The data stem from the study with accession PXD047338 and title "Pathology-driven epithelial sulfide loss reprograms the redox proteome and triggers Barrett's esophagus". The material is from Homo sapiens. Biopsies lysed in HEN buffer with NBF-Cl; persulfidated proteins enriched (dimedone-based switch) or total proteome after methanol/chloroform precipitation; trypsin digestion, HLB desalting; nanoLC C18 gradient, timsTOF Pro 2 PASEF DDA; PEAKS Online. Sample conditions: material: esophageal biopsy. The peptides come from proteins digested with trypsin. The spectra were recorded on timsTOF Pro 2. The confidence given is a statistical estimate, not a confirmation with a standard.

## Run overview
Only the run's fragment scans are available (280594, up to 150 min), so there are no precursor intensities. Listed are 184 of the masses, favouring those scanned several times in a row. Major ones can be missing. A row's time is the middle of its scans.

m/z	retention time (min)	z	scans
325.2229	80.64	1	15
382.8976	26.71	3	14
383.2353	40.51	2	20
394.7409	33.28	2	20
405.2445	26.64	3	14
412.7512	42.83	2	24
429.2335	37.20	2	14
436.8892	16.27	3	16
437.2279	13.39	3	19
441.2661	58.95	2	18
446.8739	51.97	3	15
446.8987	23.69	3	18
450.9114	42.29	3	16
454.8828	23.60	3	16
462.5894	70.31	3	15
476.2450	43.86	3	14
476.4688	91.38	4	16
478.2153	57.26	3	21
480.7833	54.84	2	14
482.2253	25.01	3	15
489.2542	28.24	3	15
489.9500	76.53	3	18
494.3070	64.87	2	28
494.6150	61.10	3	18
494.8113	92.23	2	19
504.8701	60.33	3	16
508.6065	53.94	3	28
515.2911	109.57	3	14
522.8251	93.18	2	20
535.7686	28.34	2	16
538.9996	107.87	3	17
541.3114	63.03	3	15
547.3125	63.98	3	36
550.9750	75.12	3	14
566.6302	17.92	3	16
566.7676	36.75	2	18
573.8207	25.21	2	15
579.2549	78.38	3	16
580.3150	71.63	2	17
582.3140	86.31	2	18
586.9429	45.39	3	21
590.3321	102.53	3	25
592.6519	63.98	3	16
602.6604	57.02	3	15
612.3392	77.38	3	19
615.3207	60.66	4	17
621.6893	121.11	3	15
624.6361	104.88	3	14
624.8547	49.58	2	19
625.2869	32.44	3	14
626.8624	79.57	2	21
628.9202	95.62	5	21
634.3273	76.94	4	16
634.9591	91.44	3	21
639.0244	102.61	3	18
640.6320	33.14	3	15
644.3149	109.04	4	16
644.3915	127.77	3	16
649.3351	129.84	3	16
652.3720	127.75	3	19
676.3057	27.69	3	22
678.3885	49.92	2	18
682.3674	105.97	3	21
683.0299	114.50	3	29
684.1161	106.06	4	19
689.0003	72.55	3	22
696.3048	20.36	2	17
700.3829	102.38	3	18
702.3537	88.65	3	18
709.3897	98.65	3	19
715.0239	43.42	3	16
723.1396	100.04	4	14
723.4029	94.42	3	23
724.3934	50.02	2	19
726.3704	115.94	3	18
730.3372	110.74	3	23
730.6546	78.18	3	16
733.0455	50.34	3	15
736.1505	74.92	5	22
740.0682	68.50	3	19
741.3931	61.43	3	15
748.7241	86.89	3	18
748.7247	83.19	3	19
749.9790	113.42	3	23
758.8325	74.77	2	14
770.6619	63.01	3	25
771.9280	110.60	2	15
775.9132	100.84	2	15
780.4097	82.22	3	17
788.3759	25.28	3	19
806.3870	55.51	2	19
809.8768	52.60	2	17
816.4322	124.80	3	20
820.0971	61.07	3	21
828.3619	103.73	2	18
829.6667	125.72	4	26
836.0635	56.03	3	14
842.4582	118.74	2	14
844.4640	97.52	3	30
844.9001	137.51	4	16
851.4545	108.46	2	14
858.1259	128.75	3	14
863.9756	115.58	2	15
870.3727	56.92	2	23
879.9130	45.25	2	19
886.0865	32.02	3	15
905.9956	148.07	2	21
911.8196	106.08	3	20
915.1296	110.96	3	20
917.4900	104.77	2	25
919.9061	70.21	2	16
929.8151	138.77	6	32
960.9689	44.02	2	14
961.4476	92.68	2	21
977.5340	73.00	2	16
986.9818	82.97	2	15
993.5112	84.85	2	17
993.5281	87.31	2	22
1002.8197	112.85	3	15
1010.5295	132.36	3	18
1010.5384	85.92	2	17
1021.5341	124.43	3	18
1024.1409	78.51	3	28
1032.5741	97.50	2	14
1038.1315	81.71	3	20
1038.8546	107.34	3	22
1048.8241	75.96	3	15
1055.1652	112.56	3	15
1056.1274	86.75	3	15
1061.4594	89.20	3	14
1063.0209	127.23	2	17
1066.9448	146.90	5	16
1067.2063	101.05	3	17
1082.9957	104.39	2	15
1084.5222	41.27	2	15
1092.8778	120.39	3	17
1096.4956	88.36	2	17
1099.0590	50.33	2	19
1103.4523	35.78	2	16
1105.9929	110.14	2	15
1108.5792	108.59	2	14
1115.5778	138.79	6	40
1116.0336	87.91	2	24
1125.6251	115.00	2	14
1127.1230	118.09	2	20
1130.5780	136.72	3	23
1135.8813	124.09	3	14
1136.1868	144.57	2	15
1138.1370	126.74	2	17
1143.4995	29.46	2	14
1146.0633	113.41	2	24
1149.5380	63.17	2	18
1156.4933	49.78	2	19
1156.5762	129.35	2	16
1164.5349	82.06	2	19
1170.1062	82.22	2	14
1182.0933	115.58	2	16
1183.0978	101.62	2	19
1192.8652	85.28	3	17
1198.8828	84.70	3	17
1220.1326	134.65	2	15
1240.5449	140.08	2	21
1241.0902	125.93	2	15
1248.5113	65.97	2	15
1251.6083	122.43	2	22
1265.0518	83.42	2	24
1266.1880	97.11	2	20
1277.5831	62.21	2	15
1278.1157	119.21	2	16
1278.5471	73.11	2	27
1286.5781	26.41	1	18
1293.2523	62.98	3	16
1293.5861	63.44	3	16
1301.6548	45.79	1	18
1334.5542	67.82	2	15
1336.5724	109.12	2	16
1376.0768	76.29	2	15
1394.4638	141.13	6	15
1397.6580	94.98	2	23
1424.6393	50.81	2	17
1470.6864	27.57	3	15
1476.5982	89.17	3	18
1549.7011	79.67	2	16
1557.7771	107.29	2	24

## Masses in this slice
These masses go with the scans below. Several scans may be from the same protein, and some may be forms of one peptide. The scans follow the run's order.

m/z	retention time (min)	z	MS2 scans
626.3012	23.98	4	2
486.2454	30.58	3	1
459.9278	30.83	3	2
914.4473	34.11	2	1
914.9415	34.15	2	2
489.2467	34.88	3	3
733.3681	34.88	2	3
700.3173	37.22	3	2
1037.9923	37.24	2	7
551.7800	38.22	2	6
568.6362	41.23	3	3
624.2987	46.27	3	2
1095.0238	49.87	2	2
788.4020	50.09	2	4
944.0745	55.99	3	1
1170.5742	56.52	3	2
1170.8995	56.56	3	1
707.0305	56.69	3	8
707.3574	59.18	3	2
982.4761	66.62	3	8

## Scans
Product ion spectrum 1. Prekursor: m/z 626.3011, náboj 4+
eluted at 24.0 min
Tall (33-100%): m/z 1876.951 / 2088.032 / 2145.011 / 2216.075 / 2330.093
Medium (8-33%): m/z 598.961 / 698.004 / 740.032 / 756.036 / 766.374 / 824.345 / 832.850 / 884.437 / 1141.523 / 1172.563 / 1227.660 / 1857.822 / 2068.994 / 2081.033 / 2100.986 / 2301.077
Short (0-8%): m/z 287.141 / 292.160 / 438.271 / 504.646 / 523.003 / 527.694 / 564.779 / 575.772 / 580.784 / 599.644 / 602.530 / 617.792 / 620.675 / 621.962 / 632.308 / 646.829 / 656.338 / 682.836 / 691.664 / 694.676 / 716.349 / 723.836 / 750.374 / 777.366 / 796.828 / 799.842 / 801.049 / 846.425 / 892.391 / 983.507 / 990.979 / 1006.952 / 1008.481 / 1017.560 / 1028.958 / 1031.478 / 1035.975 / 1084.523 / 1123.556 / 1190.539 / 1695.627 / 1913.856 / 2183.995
Putative peptide: TANAGPPRPSSSGYKM[Oxidation]TTEDYKK (90%)
Protein: Zinc finger protein 185 (ZNF185, O15231)
Identified fragments: 438.27 = y3 | 766.37 = y6-NH3 | 777.37 = y13 2+ | 801.05 = y22 3+ | 884.44 = y7 | 1031.48 = y8 | 1035.98 = y18-NH3 2+ | 1123.56 = b12 | 2081.03 = y19-CH4SO | 2088.03 = y18 | 2145.01 = y19 | 2216.08 = y20 | 2330.09 = y21

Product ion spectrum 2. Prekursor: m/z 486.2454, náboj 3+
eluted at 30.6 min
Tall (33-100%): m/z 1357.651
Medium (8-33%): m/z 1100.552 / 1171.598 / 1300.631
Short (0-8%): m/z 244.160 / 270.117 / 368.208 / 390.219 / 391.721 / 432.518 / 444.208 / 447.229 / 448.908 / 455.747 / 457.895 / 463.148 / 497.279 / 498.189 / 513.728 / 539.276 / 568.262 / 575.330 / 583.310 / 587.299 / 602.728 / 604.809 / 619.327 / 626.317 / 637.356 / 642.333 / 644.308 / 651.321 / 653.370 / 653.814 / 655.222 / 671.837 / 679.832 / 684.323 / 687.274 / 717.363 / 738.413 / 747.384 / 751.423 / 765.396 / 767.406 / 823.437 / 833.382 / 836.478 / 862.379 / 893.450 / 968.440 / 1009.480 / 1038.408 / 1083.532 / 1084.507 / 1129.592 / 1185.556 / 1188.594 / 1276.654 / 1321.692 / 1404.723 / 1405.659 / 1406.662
Putative peptide: VGEAW[Trp->Kynurenin]QERPGAPR (90%)
Protein: Zinc finger protein 185 (ZNF185, O15231)
Identified fragments: 447.23 = y8-NH3 2+ | 455.75 = y8 2+ | 497.28 = y5 | 765.40 = y7-NH3 | 893.45 = y8-NH3 | 1083.53 = y9-NH3 | 1100.55 = y9 | 1171.60 = y10 | 1185.56 = b11 | 1300.63 = y11 | 1357.65 = y12

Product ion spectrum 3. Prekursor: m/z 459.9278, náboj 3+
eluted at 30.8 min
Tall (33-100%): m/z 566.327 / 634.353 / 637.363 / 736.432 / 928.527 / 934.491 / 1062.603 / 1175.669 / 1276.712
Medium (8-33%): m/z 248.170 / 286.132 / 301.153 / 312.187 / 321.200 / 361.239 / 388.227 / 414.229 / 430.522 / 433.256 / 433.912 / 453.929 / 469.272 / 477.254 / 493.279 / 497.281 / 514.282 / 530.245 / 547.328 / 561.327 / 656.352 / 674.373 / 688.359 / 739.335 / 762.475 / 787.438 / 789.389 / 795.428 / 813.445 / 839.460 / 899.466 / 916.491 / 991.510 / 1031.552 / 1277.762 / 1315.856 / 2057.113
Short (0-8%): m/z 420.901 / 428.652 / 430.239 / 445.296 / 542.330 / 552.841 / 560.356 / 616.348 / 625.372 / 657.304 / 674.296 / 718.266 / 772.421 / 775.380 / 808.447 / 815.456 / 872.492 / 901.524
Putative peptide: TTLKGDKSWITK (99%)
Protein: Zinc finger protein 185 (ZNF185, O15231)
Identified fragments: 361.24 = y3 | 414.23 = int LKGD | 430.24 = y7-H2O 2+ | 453.93 = precursor-H2O 3+ | 547.33 = y4 | 616.35 = b11 2+ | 634.35 = y5 | 813.45 = b8-H2O | 916.49 = y8-H2O | 934.49 = y8 | 1062.60 = y9 | 1175.67 = y10 | 1276.71 = y11

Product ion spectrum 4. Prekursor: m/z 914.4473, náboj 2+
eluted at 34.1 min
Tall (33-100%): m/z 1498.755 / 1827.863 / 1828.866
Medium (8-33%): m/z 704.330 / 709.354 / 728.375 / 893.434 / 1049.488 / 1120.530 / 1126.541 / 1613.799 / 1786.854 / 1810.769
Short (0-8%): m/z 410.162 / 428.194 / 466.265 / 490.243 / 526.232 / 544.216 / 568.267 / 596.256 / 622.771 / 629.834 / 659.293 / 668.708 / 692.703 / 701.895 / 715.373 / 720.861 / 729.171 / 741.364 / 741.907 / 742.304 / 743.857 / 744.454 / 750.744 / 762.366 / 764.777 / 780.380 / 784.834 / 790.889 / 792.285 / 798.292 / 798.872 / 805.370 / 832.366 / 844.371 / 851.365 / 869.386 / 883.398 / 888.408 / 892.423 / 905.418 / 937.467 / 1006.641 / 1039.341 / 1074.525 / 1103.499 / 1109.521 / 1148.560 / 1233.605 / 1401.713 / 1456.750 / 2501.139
Putative peptide: SQDPPALARSTPGSNSSR (90%)
Protein: a variant or close relative of Zinc finger protein 185 (ZNF185, O15231)
Identified fragments: 410.16 = b4-H2O | 568.27 = a6 | 596.26 = b6 | 704.33 = y7 | 709.35 = b7 | 762.37 = b8-H2O | 780.38 = b8 | 805.37 = y8 | 892.42 = y9

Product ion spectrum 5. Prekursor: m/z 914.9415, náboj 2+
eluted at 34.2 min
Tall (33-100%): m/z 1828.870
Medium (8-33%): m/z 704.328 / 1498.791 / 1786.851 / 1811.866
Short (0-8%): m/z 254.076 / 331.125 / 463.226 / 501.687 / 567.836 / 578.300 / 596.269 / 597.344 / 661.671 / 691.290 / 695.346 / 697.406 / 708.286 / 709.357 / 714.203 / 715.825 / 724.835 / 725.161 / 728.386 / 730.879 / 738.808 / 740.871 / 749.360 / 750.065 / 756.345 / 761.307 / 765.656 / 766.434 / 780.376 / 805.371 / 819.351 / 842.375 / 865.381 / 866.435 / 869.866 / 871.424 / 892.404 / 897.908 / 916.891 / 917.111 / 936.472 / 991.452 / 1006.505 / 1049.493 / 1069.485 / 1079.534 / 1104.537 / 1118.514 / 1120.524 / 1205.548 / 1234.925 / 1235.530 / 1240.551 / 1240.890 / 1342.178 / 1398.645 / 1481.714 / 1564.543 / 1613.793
Relative to scan 4, the neutral mass is about 0.99 Da heavier. Shared peaks include that scan's b6, b7, b8, y7, y8 and y9.
Putative peptide: SQDPPALAR[Deamidated]STPGSNSSR (90%)
Protein: a variant or close relative of Zinc finger protein 185 (ZNF185, O15231)
Identified fragments: 331.13 = b3 | 463.23 = y4 | 596.27 = b6 | 704.33 = y7 | 709.36 = b7 | 740.87 = y15-H2O 2+ | 780.38 = b8 | 805.37 = y8 | 871.42 = y17 2+ | 892.40 = y9 | 1006.51 = b10-H2O | 1049.49 = y10 | 1120.52 = y11 | 1481.71 = y15-NH3 | 1613.79 = y16 | 1828.87 = precursor

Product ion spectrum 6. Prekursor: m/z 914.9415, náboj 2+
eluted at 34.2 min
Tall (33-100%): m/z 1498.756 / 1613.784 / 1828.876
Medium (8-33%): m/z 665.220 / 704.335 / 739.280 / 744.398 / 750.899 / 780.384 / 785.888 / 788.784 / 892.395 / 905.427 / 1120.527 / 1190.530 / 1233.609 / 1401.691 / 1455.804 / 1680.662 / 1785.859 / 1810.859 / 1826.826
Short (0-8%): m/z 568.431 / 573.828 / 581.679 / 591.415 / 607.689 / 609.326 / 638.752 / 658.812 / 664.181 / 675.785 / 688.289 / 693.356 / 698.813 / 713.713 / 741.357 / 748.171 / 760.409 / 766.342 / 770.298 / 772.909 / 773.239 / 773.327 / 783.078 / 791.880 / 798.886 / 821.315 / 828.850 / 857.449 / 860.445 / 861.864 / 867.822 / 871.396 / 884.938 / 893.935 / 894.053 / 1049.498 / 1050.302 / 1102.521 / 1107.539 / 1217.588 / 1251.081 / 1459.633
Putative peptide: SQDPPALAR[Deamidated]STPGSNSSR (40%); or another sequence or form (60%)
Protein: a variant or close relative of Zinc finger protein 185 (ZNF185, O15231), if the peptide is right
Identified fragments: 704.34 = y7 | 741.36 = y15-NH3 2+ | 780.38 = b8 | 798.89 = y16-NH3 2+ | 892.40 = y9 | 1049.50 = y10 | 1102.52 = y11-H2O | 1107.54 = b11-H2O | 1120.53 = y11 | 1233.61 = y12 | 1401.69 = y14 | 1498.76 = y15 | 1613.78 = y16 | 1828.88 = precursor

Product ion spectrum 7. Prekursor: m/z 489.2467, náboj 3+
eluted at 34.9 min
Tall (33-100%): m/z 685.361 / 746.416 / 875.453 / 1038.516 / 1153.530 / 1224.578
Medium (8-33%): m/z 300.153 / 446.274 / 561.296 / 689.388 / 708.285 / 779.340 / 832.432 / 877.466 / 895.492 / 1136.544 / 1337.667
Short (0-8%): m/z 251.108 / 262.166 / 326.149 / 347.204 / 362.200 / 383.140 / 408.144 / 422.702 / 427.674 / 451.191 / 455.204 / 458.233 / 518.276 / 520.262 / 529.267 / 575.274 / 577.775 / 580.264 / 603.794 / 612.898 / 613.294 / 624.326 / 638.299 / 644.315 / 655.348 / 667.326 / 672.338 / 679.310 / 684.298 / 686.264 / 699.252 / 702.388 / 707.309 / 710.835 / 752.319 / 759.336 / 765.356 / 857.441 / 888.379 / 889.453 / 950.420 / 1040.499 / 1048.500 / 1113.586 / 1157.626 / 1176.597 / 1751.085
Putative peptide: GALADYEGKDVATR (99%)
Protein: Zinc finger protein 185 (ZNF185, O15231)
Identified fragments: 300.15 = int LAD | 347.20 = y3 | 446.27 = y4 | 561.30 = y5 | 603.79 = y11-H2O 2+ | 689.39 = y6 | 746.42 = y7 | 759.34 = b8-H2O | 857.44 = y8-H2O | 875.45 = y8 | 1038.52 = y9 | 1153.53 = y10 | 1224.58 = y11 | 1337.67 = y12

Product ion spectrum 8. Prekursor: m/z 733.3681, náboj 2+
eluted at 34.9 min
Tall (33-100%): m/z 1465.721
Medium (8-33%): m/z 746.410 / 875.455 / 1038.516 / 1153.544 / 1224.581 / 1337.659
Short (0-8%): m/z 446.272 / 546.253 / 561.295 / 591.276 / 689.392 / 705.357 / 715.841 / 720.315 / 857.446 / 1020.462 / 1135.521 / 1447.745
The same neutral mass as scan 7, in a different charge state and at about the same time. The peaks in common include that scan's y5, y6, y7, y8, y9, y10, y11 and y12.
Putative peptide: GALADYEGKDVATR (99%)
Protein: Zinc finger protein 185 (ZNF185, O15231)
Identified fragments: 446.27 = y4 | 561.30 = y5 | 591.28 = b6 | 689.39 = y6 | 720.32 = b7 | 746.41 = y7 | 857.45 = y8-H2O | 875.46 = y8 | 1020.46 = b10 | 1038.52 = y9 | 1135.52 = y10-H2O | 1153.54 = y10 | 1224.58 = y11 | 1337.66 = y12 | 1465.72 = precursor

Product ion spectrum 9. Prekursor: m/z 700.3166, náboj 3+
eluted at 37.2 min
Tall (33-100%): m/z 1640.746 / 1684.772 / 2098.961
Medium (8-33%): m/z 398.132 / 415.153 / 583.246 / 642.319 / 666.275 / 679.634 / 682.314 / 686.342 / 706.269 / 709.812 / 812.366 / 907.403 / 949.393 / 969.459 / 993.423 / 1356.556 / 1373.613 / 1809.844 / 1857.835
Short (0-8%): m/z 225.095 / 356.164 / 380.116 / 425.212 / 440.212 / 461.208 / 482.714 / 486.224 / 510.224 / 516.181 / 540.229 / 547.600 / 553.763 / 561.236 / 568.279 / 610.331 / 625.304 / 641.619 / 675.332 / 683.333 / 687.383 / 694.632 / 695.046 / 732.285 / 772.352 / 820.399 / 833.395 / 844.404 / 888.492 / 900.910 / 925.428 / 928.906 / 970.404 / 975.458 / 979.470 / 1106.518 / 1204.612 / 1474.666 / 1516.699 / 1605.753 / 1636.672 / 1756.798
Putative peptide: GGQGDPAVPAQQPADPSTPER with an aluminium ion in place of three protons (+23.958 Da) (unlocalised) (40%); or another sequence or form (60%)
Protein: Zinc finger protein 185 (ZNF185, O15231), if the peptide is right
Identified fragments: 225.10 = b3-H2O | 398.13 = b5-NH3 | 415.15 = b5 | 425.21 = int PAQQ | 561.24 = y10 2+ | 583.25 = b7 | 682.31 = b8 | 686.34 = y6 | 694.63 = precursor-NH3 3+ | 833.40 = b10-NH3 | 928.91 = y18 2+ | 993.42 = y9 | 1106.52 = b12 | 1516.70 = y14 | 1684.77 = y16

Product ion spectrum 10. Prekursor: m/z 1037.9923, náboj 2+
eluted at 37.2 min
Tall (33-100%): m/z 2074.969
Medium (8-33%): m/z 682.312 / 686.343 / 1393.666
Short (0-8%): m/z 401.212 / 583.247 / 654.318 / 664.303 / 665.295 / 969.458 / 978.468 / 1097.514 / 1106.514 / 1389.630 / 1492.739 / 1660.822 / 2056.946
Putative peptide: GGQGDPAVPAQQPADPSTPER (90%)
Protein: Zinc finger protein 185 (ZNF185, O15231)
Identified fragments: 401.21 = y3 | 583.25 = b7 | 654.32 = a8 | 664.30 = b8-H2O | 682.31 = b8 | 686.34 = y6 | 969.46 = y9 | 978.47 = b11 | 1097.51 = y10 | 1106.51 = b12 | 1389.63 = b15 | 1393.67 = y13 | 1492.74 = y14 | 1660.82 = y16 | 2074.97 = precursor

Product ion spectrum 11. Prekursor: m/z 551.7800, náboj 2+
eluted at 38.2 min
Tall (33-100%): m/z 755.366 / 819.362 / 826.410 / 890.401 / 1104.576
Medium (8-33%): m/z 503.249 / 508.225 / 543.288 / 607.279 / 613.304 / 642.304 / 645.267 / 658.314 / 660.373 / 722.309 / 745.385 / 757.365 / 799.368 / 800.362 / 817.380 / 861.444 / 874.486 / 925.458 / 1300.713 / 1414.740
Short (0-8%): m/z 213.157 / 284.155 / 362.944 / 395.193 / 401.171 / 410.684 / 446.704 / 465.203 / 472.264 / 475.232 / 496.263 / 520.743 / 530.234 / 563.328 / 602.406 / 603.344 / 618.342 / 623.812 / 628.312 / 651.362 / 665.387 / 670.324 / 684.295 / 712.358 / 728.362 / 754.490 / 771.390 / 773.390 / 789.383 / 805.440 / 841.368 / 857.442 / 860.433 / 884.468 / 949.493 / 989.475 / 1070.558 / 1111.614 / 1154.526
Putative peptide: LVAPDVEGM[Oxidation]R (99%)
Protein: Zinc finger protein 185 (ZNF185, O15231)
Identified fragments: 213.16 = b2 | 508.23 = y4 | 543.29 = y5-CH4SO | 607.28 = y5 | 658.31 = y6-CH4SO | 722.31 = y6 | 755.37 = y7-CH4SO | 819.36 = y7 | 890.40 = y8 | 989.48 = y9

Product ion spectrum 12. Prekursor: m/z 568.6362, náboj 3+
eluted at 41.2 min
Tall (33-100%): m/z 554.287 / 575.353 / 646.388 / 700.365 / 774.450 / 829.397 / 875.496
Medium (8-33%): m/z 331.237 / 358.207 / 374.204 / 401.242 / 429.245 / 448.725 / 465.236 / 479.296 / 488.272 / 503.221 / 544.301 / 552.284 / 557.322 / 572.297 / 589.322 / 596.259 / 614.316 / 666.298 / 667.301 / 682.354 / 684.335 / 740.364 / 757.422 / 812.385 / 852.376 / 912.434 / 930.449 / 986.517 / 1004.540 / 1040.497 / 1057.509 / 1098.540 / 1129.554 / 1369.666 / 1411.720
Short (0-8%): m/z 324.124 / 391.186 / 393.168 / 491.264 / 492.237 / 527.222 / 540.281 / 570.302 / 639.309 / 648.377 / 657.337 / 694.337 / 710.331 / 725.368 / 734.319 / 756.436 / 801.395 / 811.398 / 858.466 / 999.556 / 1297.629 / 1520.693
Putative peptide: KSTGPTQETQAPFIAK (99%)
Protein: Zinc finger protein 185 (ZNF185, O15231)
Identified fragments: 331.24 = y3 | 374.20 = b4 | 429.25 = y8-H2O 2+ | 554.29 = b6-H2O | 572.30 = b6 | 575.35 = y5 | 646.39 = y6 | 657.34 = y12-NH3 2+ | 682.35 = b7-H2O | 700.37 = b7 | 757.42 = y7-NH3 | 774.45 = y7 | 811.40 = b8-H2O | 812.39 = b8-NH3 | 829.40 = b8 | 858.47 = y8-NH3 | 875.50 = y8 | 912.43 = b9-H2O | 930.45 = b9 | 986.52 = y9-H2O | 1004.54 = y9 | 1040.50 = b10-H2O | 1129.55 = b11

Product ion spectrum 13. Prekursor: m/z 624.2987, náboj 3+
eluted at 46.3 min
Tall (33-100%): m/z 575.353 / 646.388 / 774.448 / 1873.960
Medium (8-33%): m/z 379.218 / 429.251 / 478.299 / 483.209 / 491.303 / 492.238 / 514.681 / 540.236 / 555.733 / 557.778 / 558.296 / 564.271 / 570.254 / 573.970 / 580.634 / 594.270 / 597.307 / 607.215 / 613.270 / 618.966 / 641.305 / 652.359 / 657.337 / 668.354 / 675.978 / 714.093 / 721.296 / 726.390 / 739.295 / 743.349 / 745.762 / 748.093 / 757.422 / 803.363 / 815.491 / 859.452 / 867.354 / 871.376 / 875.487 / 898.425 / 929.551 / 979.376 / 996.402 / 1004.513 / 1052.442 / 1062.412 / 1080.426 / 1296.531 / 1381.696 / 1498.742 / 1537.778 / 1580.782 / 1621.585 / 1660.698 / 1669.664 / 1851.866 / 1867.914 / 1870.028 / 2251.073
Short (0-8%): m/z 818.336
Putative peptide: KSTGS[Phospho]PTQETQAPFIAK (70%); or KS[Phospho]TGSPTQETQAPFIAK (10%); or KST[Phospho]GSPTQETQAPFIAK (5%); or another sequence or form (15%)
Protein: a variant or close relative of Zinc finger protein 185 (ZNF185, O15231)
Identified fragments, taking the likeliest candidate: 379.22 = y7-NH3 2+ | 429.25 = y8-H2O 2+ | 478.30 = y4 | 558.30 = y10-NH3 2+ | 564.27 = b11-H3PO4 2+ | 575.35 = y5 | 646.39 = y6 | 657.34 = y12-NH3 2+ | 721.30 = b7-H2O | 739.30 = b7 | 757.42 = y7-NH3 | 774.45 = y7 | 867.35 = b8 | 875.49 = y8 | 898.43 = b9-H3PO4 | 979.38 = b9-NH3 | 996.40 = b9 | 1080.43 = b10-NH3 | 1296.53 = b12

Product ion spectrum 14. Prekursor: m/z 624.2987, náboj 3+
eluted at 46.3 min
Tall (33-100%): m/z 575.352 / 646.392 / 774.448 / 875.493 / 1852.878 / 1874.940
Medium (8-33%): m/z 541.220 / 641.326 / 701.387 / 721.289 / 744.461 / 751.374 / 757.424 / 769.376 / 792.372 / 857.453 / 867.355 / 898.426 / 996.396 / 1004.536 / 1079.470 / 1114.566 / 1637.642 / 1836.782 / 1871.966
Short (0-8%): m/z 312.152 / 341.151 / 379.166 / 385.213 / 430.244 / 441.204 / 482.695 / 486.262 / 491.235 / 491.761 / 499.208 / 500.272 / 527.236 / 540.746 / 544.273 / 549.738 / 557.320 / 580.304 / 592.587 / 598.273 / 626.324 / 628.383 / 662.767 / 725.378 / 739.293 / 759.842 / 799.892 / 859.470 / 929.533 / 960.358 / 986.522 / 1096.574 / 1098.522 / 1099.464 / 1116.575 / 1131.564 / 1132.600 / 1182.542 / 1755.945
Putative peptide: KSTGS[Phospho]PTQETQAPFIAK (70%); or KS[Phospho]TGSPTQETQAPFIAK (10%); or KST[Phospho]GSPTQETQAPFIAK (5%)
Protein: a variant or close relative of Zinc finger protein 185 (ZNF185, O15231)
Identified fragments, taking the likeliest candidate: 575.35 = y5 | 641.33 = b7-H3PO4 | 646.39 = y6 | 721.29 = b7-H2O | 739.29 = b7 | 757.42 = y7-NH3 | 769.38 = b8-H3PO4 | 774.45 = y7 | 867.36 = b8 | 875.49 = y8 | 898.43 = b9-H3PO4 | 986.52 = y9-H2O | 996.40 = b9 | 1004.54 = y9 | 1132.60 = y10

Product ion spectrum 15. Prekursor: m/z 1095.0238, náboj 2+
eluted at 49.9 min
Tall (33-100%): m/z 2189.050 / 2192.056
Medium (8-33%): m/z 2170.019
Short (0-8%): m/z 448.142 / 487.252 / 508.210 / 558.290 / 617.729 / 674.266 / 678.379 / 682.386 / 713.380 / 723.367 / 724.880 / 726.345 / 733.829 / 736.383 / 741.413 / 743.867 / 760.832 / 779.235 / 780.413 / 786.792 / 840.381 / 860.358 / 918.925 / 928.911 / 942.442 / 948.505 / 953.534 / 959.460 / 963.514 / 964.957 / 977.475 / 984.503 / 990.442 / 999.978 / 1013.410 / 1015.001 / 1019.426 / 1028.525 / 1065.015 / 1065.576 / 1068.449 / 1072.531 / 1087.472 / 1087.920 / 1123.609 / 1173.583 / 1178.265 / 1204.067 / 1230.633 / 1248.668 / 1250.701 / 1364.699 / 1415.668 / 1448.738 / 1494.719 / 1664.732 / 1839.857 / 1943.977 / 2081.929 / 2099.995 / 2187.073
Putative peptide: SSAQLSDGNVGSGATGSRPEGLAA (55%); or another sequence or form (45%)
Protein: Zinc finger protein 185 (ZNF185, O15231), if the peptide is right
Identified fragments: 487.25 = b5 | 713.38 = y7 | 860.36 = b9 | 959.46 = b10 | 1015.00 = b22 2+ | 1173.58 = y13 | 1943.98 = y21 | 2100.00 = b23 | 2189.05 = precursor

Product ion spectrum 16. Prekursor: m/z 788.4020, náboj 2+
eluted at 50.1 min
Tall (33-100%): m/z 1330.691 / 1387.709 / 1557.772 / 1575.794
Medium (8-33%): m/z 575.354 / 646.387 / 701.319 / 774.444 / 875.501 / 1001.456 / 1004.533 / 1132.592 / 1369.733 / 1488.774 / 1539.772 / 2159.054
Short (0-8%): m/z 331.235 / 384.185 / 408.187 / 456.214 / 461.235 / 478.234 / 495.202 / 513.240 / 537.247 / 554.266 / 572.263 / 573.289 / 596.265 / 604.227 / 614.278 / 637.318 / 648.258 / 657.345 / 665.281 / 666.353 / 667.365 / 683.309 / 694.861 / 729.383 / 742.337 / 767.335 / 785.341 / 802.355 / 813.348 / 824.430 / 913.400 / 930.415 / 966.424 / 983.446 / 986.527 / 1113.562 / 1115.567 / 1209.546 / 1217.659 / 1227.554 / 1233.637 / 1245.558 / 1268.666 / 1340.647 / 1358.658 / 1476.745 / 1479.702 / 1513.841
Compared with scan 12, the neutral mass is about 128.10 Da lighter. Shared peaks include scan 12's y3, y5, y6, y7, y8 and y9. Moved by the same mass: that scan's b7 to 572.26 (b6 here), b9 to 802.36 (b8 here), b11 to 1001.46 (b10 here).
Putative peptide: STGPTQETQAPFIAK (99%)
Protein: Zinc finger protein 185 (ZNF185, O15231)
Identified fragments: 331.24 = y3 | 384.19 = int GPTQ | 554.27 = b6-H2O | 572.26 = b6 | 575.35 = y5 | 646.39 = y6 | 657.35 = y12-NH3 2+ | 683.31 = b7-H2O | 701.32 = b7 | 774.44 = y7 | 785.34 = b8-NH3 | 802.36 = b8 | 875.50 = y8 | 913.40 = b9-NH3 | 930.42 = b9 | 983.45 = b10-H2O | 986.53 = y9-H2O | 1001.46 = b10 | 1004.53 = y9 | 1115.57 = y10-NH3 | 1132.59 = y10 | 1227.55 = b12-H2O | 1233.64 = y11 | 1245.56 = b12 | 1330.69 = y12 | 1340.65 = b13-H2O | 1358.66 = b13 | 1369.73 = y13-H2O | 1387.71 = y13 | 1488.77 = y14 | 1575.79 = precursor

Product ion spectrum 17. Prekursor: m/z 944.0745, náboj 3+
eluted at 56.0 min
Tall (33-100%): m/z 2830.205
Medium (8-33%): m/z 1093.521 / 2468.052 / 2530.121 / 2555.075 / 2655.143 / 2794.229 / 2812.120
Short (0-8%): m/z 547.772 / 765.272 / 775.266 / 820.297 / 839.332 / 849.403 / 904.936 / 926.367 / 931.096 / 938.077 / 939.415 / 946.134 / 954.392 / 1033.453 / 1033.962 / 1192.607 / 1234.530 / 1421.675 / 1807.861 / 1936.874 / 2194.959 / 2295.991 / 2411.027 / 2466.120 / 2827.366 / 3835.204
Putative peptide: SSTSGDTEEEEEEEVVPFSSDEQKR (90%)
Protein: Zinc finger protein 185 (ZNF185, O15231)
Identified fragments: 849.40 = y7 | 938.08 = precursor-H2O 3+ | 1033.45 = y17 2+ | 1033.96 = y17 2+ 13C | 1093.52 = y9 | 1192.61 = y10 | 1234.53 = y21 2+ | 1936.87 = y16 | 2194.96 = y18 | 2295.99 = y19 | 2411.03 = y20 | 2468.05 = y21 | 2555.08 = y22 | 2830.21 = precursor

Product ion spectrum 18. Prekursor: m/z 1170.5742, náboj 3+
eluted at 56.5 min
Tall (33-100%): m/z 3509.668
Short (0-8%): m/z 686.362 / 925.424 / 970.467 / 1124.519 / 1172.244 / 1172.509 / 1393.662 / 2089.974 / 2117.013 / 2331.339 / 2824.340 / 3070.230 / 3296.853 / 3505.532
Putative peptide: VGEAWQERPGAPRGGQ[Deamidated]GDPAVPAQQPADPSTPER (15%); or VGEAWQ[Deamidated]ERPGAPRGGQGDPAVPAQQPADPSTPER (15%); or another sequence or form (70%)
Protein: Zinc finger protein 185 (ZNF185, O15231), if the peptide is right
Identified fragments, taking the likeliest candidate: 925.42 = b18 2+ | 1393.66 = y13 | 2117.01 = b21 | 2824.34 = b28 | 3509.67 = precursor

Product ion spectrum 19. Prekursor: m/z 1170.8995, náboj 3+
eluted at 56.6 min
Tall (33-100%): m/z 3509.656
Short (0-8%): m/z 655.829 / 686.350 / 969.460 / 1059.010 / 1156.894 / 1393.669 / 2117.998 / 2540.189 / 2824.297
Putative peptide: VGEAWQERPGAPRGGQ[Deamidated]GDPAVPAQQPADPSTPER selected as M+1 (20%); or VGEAWQ[Deamidated]ERPGAPRGGQGDPAVPAQQPADPSTPER selected as M+1 (20%); or VGEAWQERPGAPRGGQGDPAVPAQQPADPSTPER selected as M+2 (20%); or another sequence or form (40%)
Protein: Zinc finger protein 185 (ZNF185, O15231), if the peptide is right
Identified fragments, taking the likeliest candidate: 686.35 = y6 | 969.46 = y9 | 1059.01 = b21 2+ | 1393.67 = y13 | 2824.30 = b28 | 3509.66 = precursor

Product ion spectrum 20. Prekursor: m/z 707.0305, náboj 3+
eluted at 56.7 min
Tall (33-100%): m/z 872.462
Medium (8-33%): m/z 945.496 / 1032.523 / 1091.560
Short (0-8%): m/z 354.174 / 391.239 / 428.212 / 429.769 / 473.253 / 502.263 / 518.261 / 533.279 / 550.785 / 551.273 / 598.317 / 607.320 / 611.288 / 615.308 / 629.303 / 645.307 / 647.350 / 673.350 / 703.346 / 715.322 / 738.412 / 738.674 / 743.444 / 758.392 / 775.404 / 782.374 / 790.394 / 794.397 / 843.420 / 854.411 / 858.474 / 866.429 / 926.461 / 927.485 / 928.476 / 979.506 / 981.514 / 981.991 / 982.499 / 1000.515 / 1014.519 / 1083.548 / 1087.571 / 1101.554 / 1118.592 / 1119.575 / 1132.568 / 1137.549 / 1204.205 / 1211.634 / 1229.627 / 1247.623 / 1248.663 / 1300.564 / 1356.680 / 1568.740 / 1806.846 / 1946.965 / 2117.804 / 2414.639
Putative peptide: GVFTKPIDSSSQPQQQFPK (99%)
Protein: Zinc finger protein 185 (ZNF185, O15231)
Identified fragments: 354.17 = int QPQ | 391.24 = y3 | 473.25 = b9 2+ | 502.26 = y4-NH3 | 551.27 = b11-H2O 2+ | 615.31 = b12-H2O 2+ | 629.30 = int PQQQF | 647.35 = y5 | 743.44 = b7 | 758.39 = y6-NH3 | 775.40 = y6 | 858.47 = b8 | 872.46 = y7 | 927.49 = b9-H2O | 928.48 = b9-NH3 | 945.50 = b9 | 981.99 = y17 2+ | 1000.52 = y8 | 1014.52 = b10-H2O | 1032.52 = b10 | 1087.57 = y9 | 1101.55 = b11-H2O | 1119.58 = b11 | 1229.63 = b12-H2O | 1247.62 = b12 | 1568.74 = y14-H2O

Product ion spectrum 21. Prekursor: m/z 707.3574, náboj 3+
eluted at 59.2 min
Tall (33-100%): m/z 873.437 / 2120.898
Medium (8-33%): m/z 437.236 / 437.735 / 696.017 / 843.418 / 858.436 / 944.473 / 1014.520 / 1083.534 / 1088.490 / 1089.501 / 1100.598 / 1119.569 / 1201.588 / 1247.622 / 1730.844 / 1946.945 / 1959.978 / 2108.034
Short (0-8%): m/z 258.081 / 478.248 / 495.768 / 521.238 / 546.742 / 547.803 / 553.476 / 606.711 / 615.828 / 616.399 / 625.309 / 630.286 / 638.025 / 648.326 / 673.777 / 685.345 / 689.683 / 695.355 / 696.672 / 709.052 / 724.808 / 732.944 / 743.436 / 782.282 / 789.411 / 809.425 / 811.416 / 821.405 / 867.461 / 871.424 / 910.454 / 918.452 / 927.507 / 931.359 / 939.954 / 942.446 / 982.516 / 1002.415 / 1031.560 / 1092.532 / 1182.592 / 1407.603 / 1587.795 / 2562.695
Putative peptide: GVFTKPIDSSSQPQQ[Deamidated]QFPK (45%); or GVFTKPIDSSSQPQQQ[Deamidated]FPK (30%); or another sequence or form (25%)
Protein: Zinc finger protein 185 (ZNF185, O15231), if the peptide is right
Identified fragments, taking the likeliest candidate: 630.29 = int PQQ[Deamidated]QF | 648.33 = y5 | 743.44 = b7 | 858.44 = y15 2+ | 873.44 = y7 | 927.51 = b9-H2O | 1014.52 = b10-H2O | 1119.57 = b11 | 1247.62 = b12 | 1587.80 = y14 | 1946.95 = y17-NH3

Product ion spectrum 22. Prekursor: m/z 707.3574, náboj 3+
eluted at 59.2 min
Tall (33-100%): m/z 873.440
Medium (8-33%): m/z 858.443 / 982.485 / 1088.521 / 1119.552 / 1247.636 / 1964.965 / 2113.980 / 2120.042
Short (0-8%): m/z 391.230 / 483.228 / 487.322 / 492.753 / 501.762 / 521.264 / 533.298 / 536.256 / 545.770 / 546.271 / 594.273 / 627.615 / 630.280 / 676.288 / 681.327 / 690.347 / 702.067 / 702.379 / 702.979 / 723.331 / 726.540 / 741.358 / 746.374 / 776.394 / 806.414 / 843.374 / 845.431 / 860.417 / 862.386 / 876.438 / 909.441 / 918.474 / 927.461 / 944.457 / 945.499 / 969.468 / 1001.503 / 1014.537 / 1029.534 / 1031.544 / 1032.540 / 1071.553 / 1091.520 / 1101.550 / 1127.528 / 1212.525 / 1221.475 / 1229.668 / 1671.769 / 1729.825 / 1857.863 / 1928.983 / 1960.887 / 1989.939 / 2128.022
Putative peptide: GVFTKPIDSSSQPQQQ[Deamidated]FPK (35%); or GVFTKPIDSSSQPQ[Deamidated]QQFPK (35%); or GVFTKPIDSSSQPQQ[Deamidated]QFPK (30%)
Protein: Zinc finger protein 185 (ZNF185, O15231)
Identified fragments, taking the likeliest candidate: 391.23 = y3 | 533.30 = b5 | 536.26 = y9-NH3 2+ | 630.28 = int PQQQ[Deamidated]F | 776.39 = y6 | 858.44 = y15 2+ | 873.44 = y7 | 945.50 = b9 | 982.49 = y17 2+ | 1001.50 = y8 | 1014.54 = b10-H2O | 1032.54 = b10 | 1088.52 = y9 | 1101.55 = b11-H2O | 1119.55 = b11 | 1247.64 = b12 | 1729.83 = b16 | 2120.04 = precursor

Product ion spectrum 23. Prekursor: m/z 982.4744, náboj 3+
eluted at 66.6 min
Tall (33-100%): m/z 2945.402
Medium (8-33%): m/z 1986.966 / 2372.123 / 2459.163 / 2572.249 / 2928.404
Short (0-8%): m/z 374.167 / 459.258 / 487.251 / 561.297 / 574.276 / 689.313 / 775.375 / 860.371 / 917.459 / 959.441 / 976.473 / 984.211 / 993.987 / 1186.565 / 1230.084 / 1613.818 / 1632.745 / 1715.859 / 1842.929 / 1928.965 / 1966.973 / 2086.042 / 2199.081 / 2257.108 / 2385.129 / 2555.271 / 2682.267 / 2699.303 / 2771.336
Putative peptide: SSAQLSDGNVGSGATGSRPEGLAAVDIGSER (90%)
Protein: Zinc finger protein 185 (ZNF185, O15231)
Identified fragments: 374.17 = b4 | 459.26 = a5 | 487.25 = b5 | 561.30 = y5 | 574.28 = b6 | 689.31 = b7 | 860.37 = b9 | 917.46 = y9 | 959.44 = b10 | 976.47 = precursor-H2O 3+ | 993.99 = y21 2+ | 1186.57 = y25 2+ | 1230.08 = y26 2+ | 1613.82 = y16 | 1632.75 = b18 | 1842.93 = y19 | 1986.97 = y21 | 2086.04 = y22 | 2257.11 = y24 | 2372.12 = y25 | 2385.13 = b26 | 2459.16 = y26 | 2555.27 = b28 | 2572.25 = y27 | 2682.27 = y28-H2O | 2771.34 = b30 | 2945.40 = precursor

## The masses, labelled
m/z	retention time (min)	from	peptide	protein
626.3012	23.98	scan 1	TANAGPPRPSSSGYKM[Oxidation]TTEDYKK	ZNF185
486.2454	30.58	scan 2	VGEAW[Trp->Kynurenin]QERPGAPR	ZNF185
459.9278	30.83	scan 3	TTLKGDKSWITK	ZNF185
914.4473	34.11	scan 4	SQDPPALARSTPGSNSSR	a variant or close relative of ZNF185
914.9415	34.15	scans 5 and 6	SQDPPALAR[Deamidated]STPGSNSSR	a variant or close relative of ZNF185
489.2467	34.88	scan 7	GALADYEGKDVATR	ZNF185
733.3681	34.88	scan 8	GALADYEGKDVATR	ZNF185
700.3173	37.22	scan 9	GGQGDPAVPAQQPADPSTPER + an aluminium ion in place of three protons (+23.958 Da) (site open) (only a guess)	ZNF185, if the peptide is right
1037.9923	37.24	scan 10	GGQGDPAVPAQQPADPSTPER	ZNF185
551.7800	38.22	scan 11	LVAPDVEGM[Oxidation]R	ZNF185
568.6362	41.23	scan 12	KSTGPTQETQAPFIAK	ZNF185
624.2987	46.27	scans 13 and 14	KSTGS[Phospho]PTQETQAPFIAK (site uncertain)	a variant or close relative of ZNF185
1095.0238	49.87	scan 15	SSAQLSDGNVGSGATGSRPEGLAA (uncertain)	ZNF185, if the peptide is right
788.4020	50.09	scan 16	STGPTQETQAPFIAK	ZNF185
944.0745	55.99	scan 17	SSTSGDTEEEEEEEVVPFSSDEQKR	ZNF185
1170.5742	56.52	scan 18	VGEAWQERPGAPRGGQ[Deamidated]GDPAVPAQQPADPSTPER (only a guess)	ZNF185, if the peptide is right
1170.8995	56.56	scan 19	VGEAWQERPGAPRGGQ[Deamidated]GDPAVPAQQPADPSTPER selected as M+1 (only a guess)	ZNF185, if the peptide is right
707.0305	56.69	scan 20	GVFTKPIDSSSQPQQQFPK	ZNF185
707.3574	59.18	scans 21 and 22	GVFTKPIDSSSQPQQ[Deamidated]QFPK (only a guess)	ZNF185, if the peptide is right
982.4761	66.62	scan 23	SSAQLSDGNVGSGATGSRPEGLAAVDIGSER	ZNF185

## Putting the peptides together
- Scans 1, 2, 3, 4, 5, 7, 8, 10, 11, 12, 13, 14, 16, 17, 20, 22 and 23: 13 peptides of Zinc finger protein 185 (ZNF185, O15231) or of its close relatives. Scans 6, 9, 15, 18, 19 and 21 may belong here too.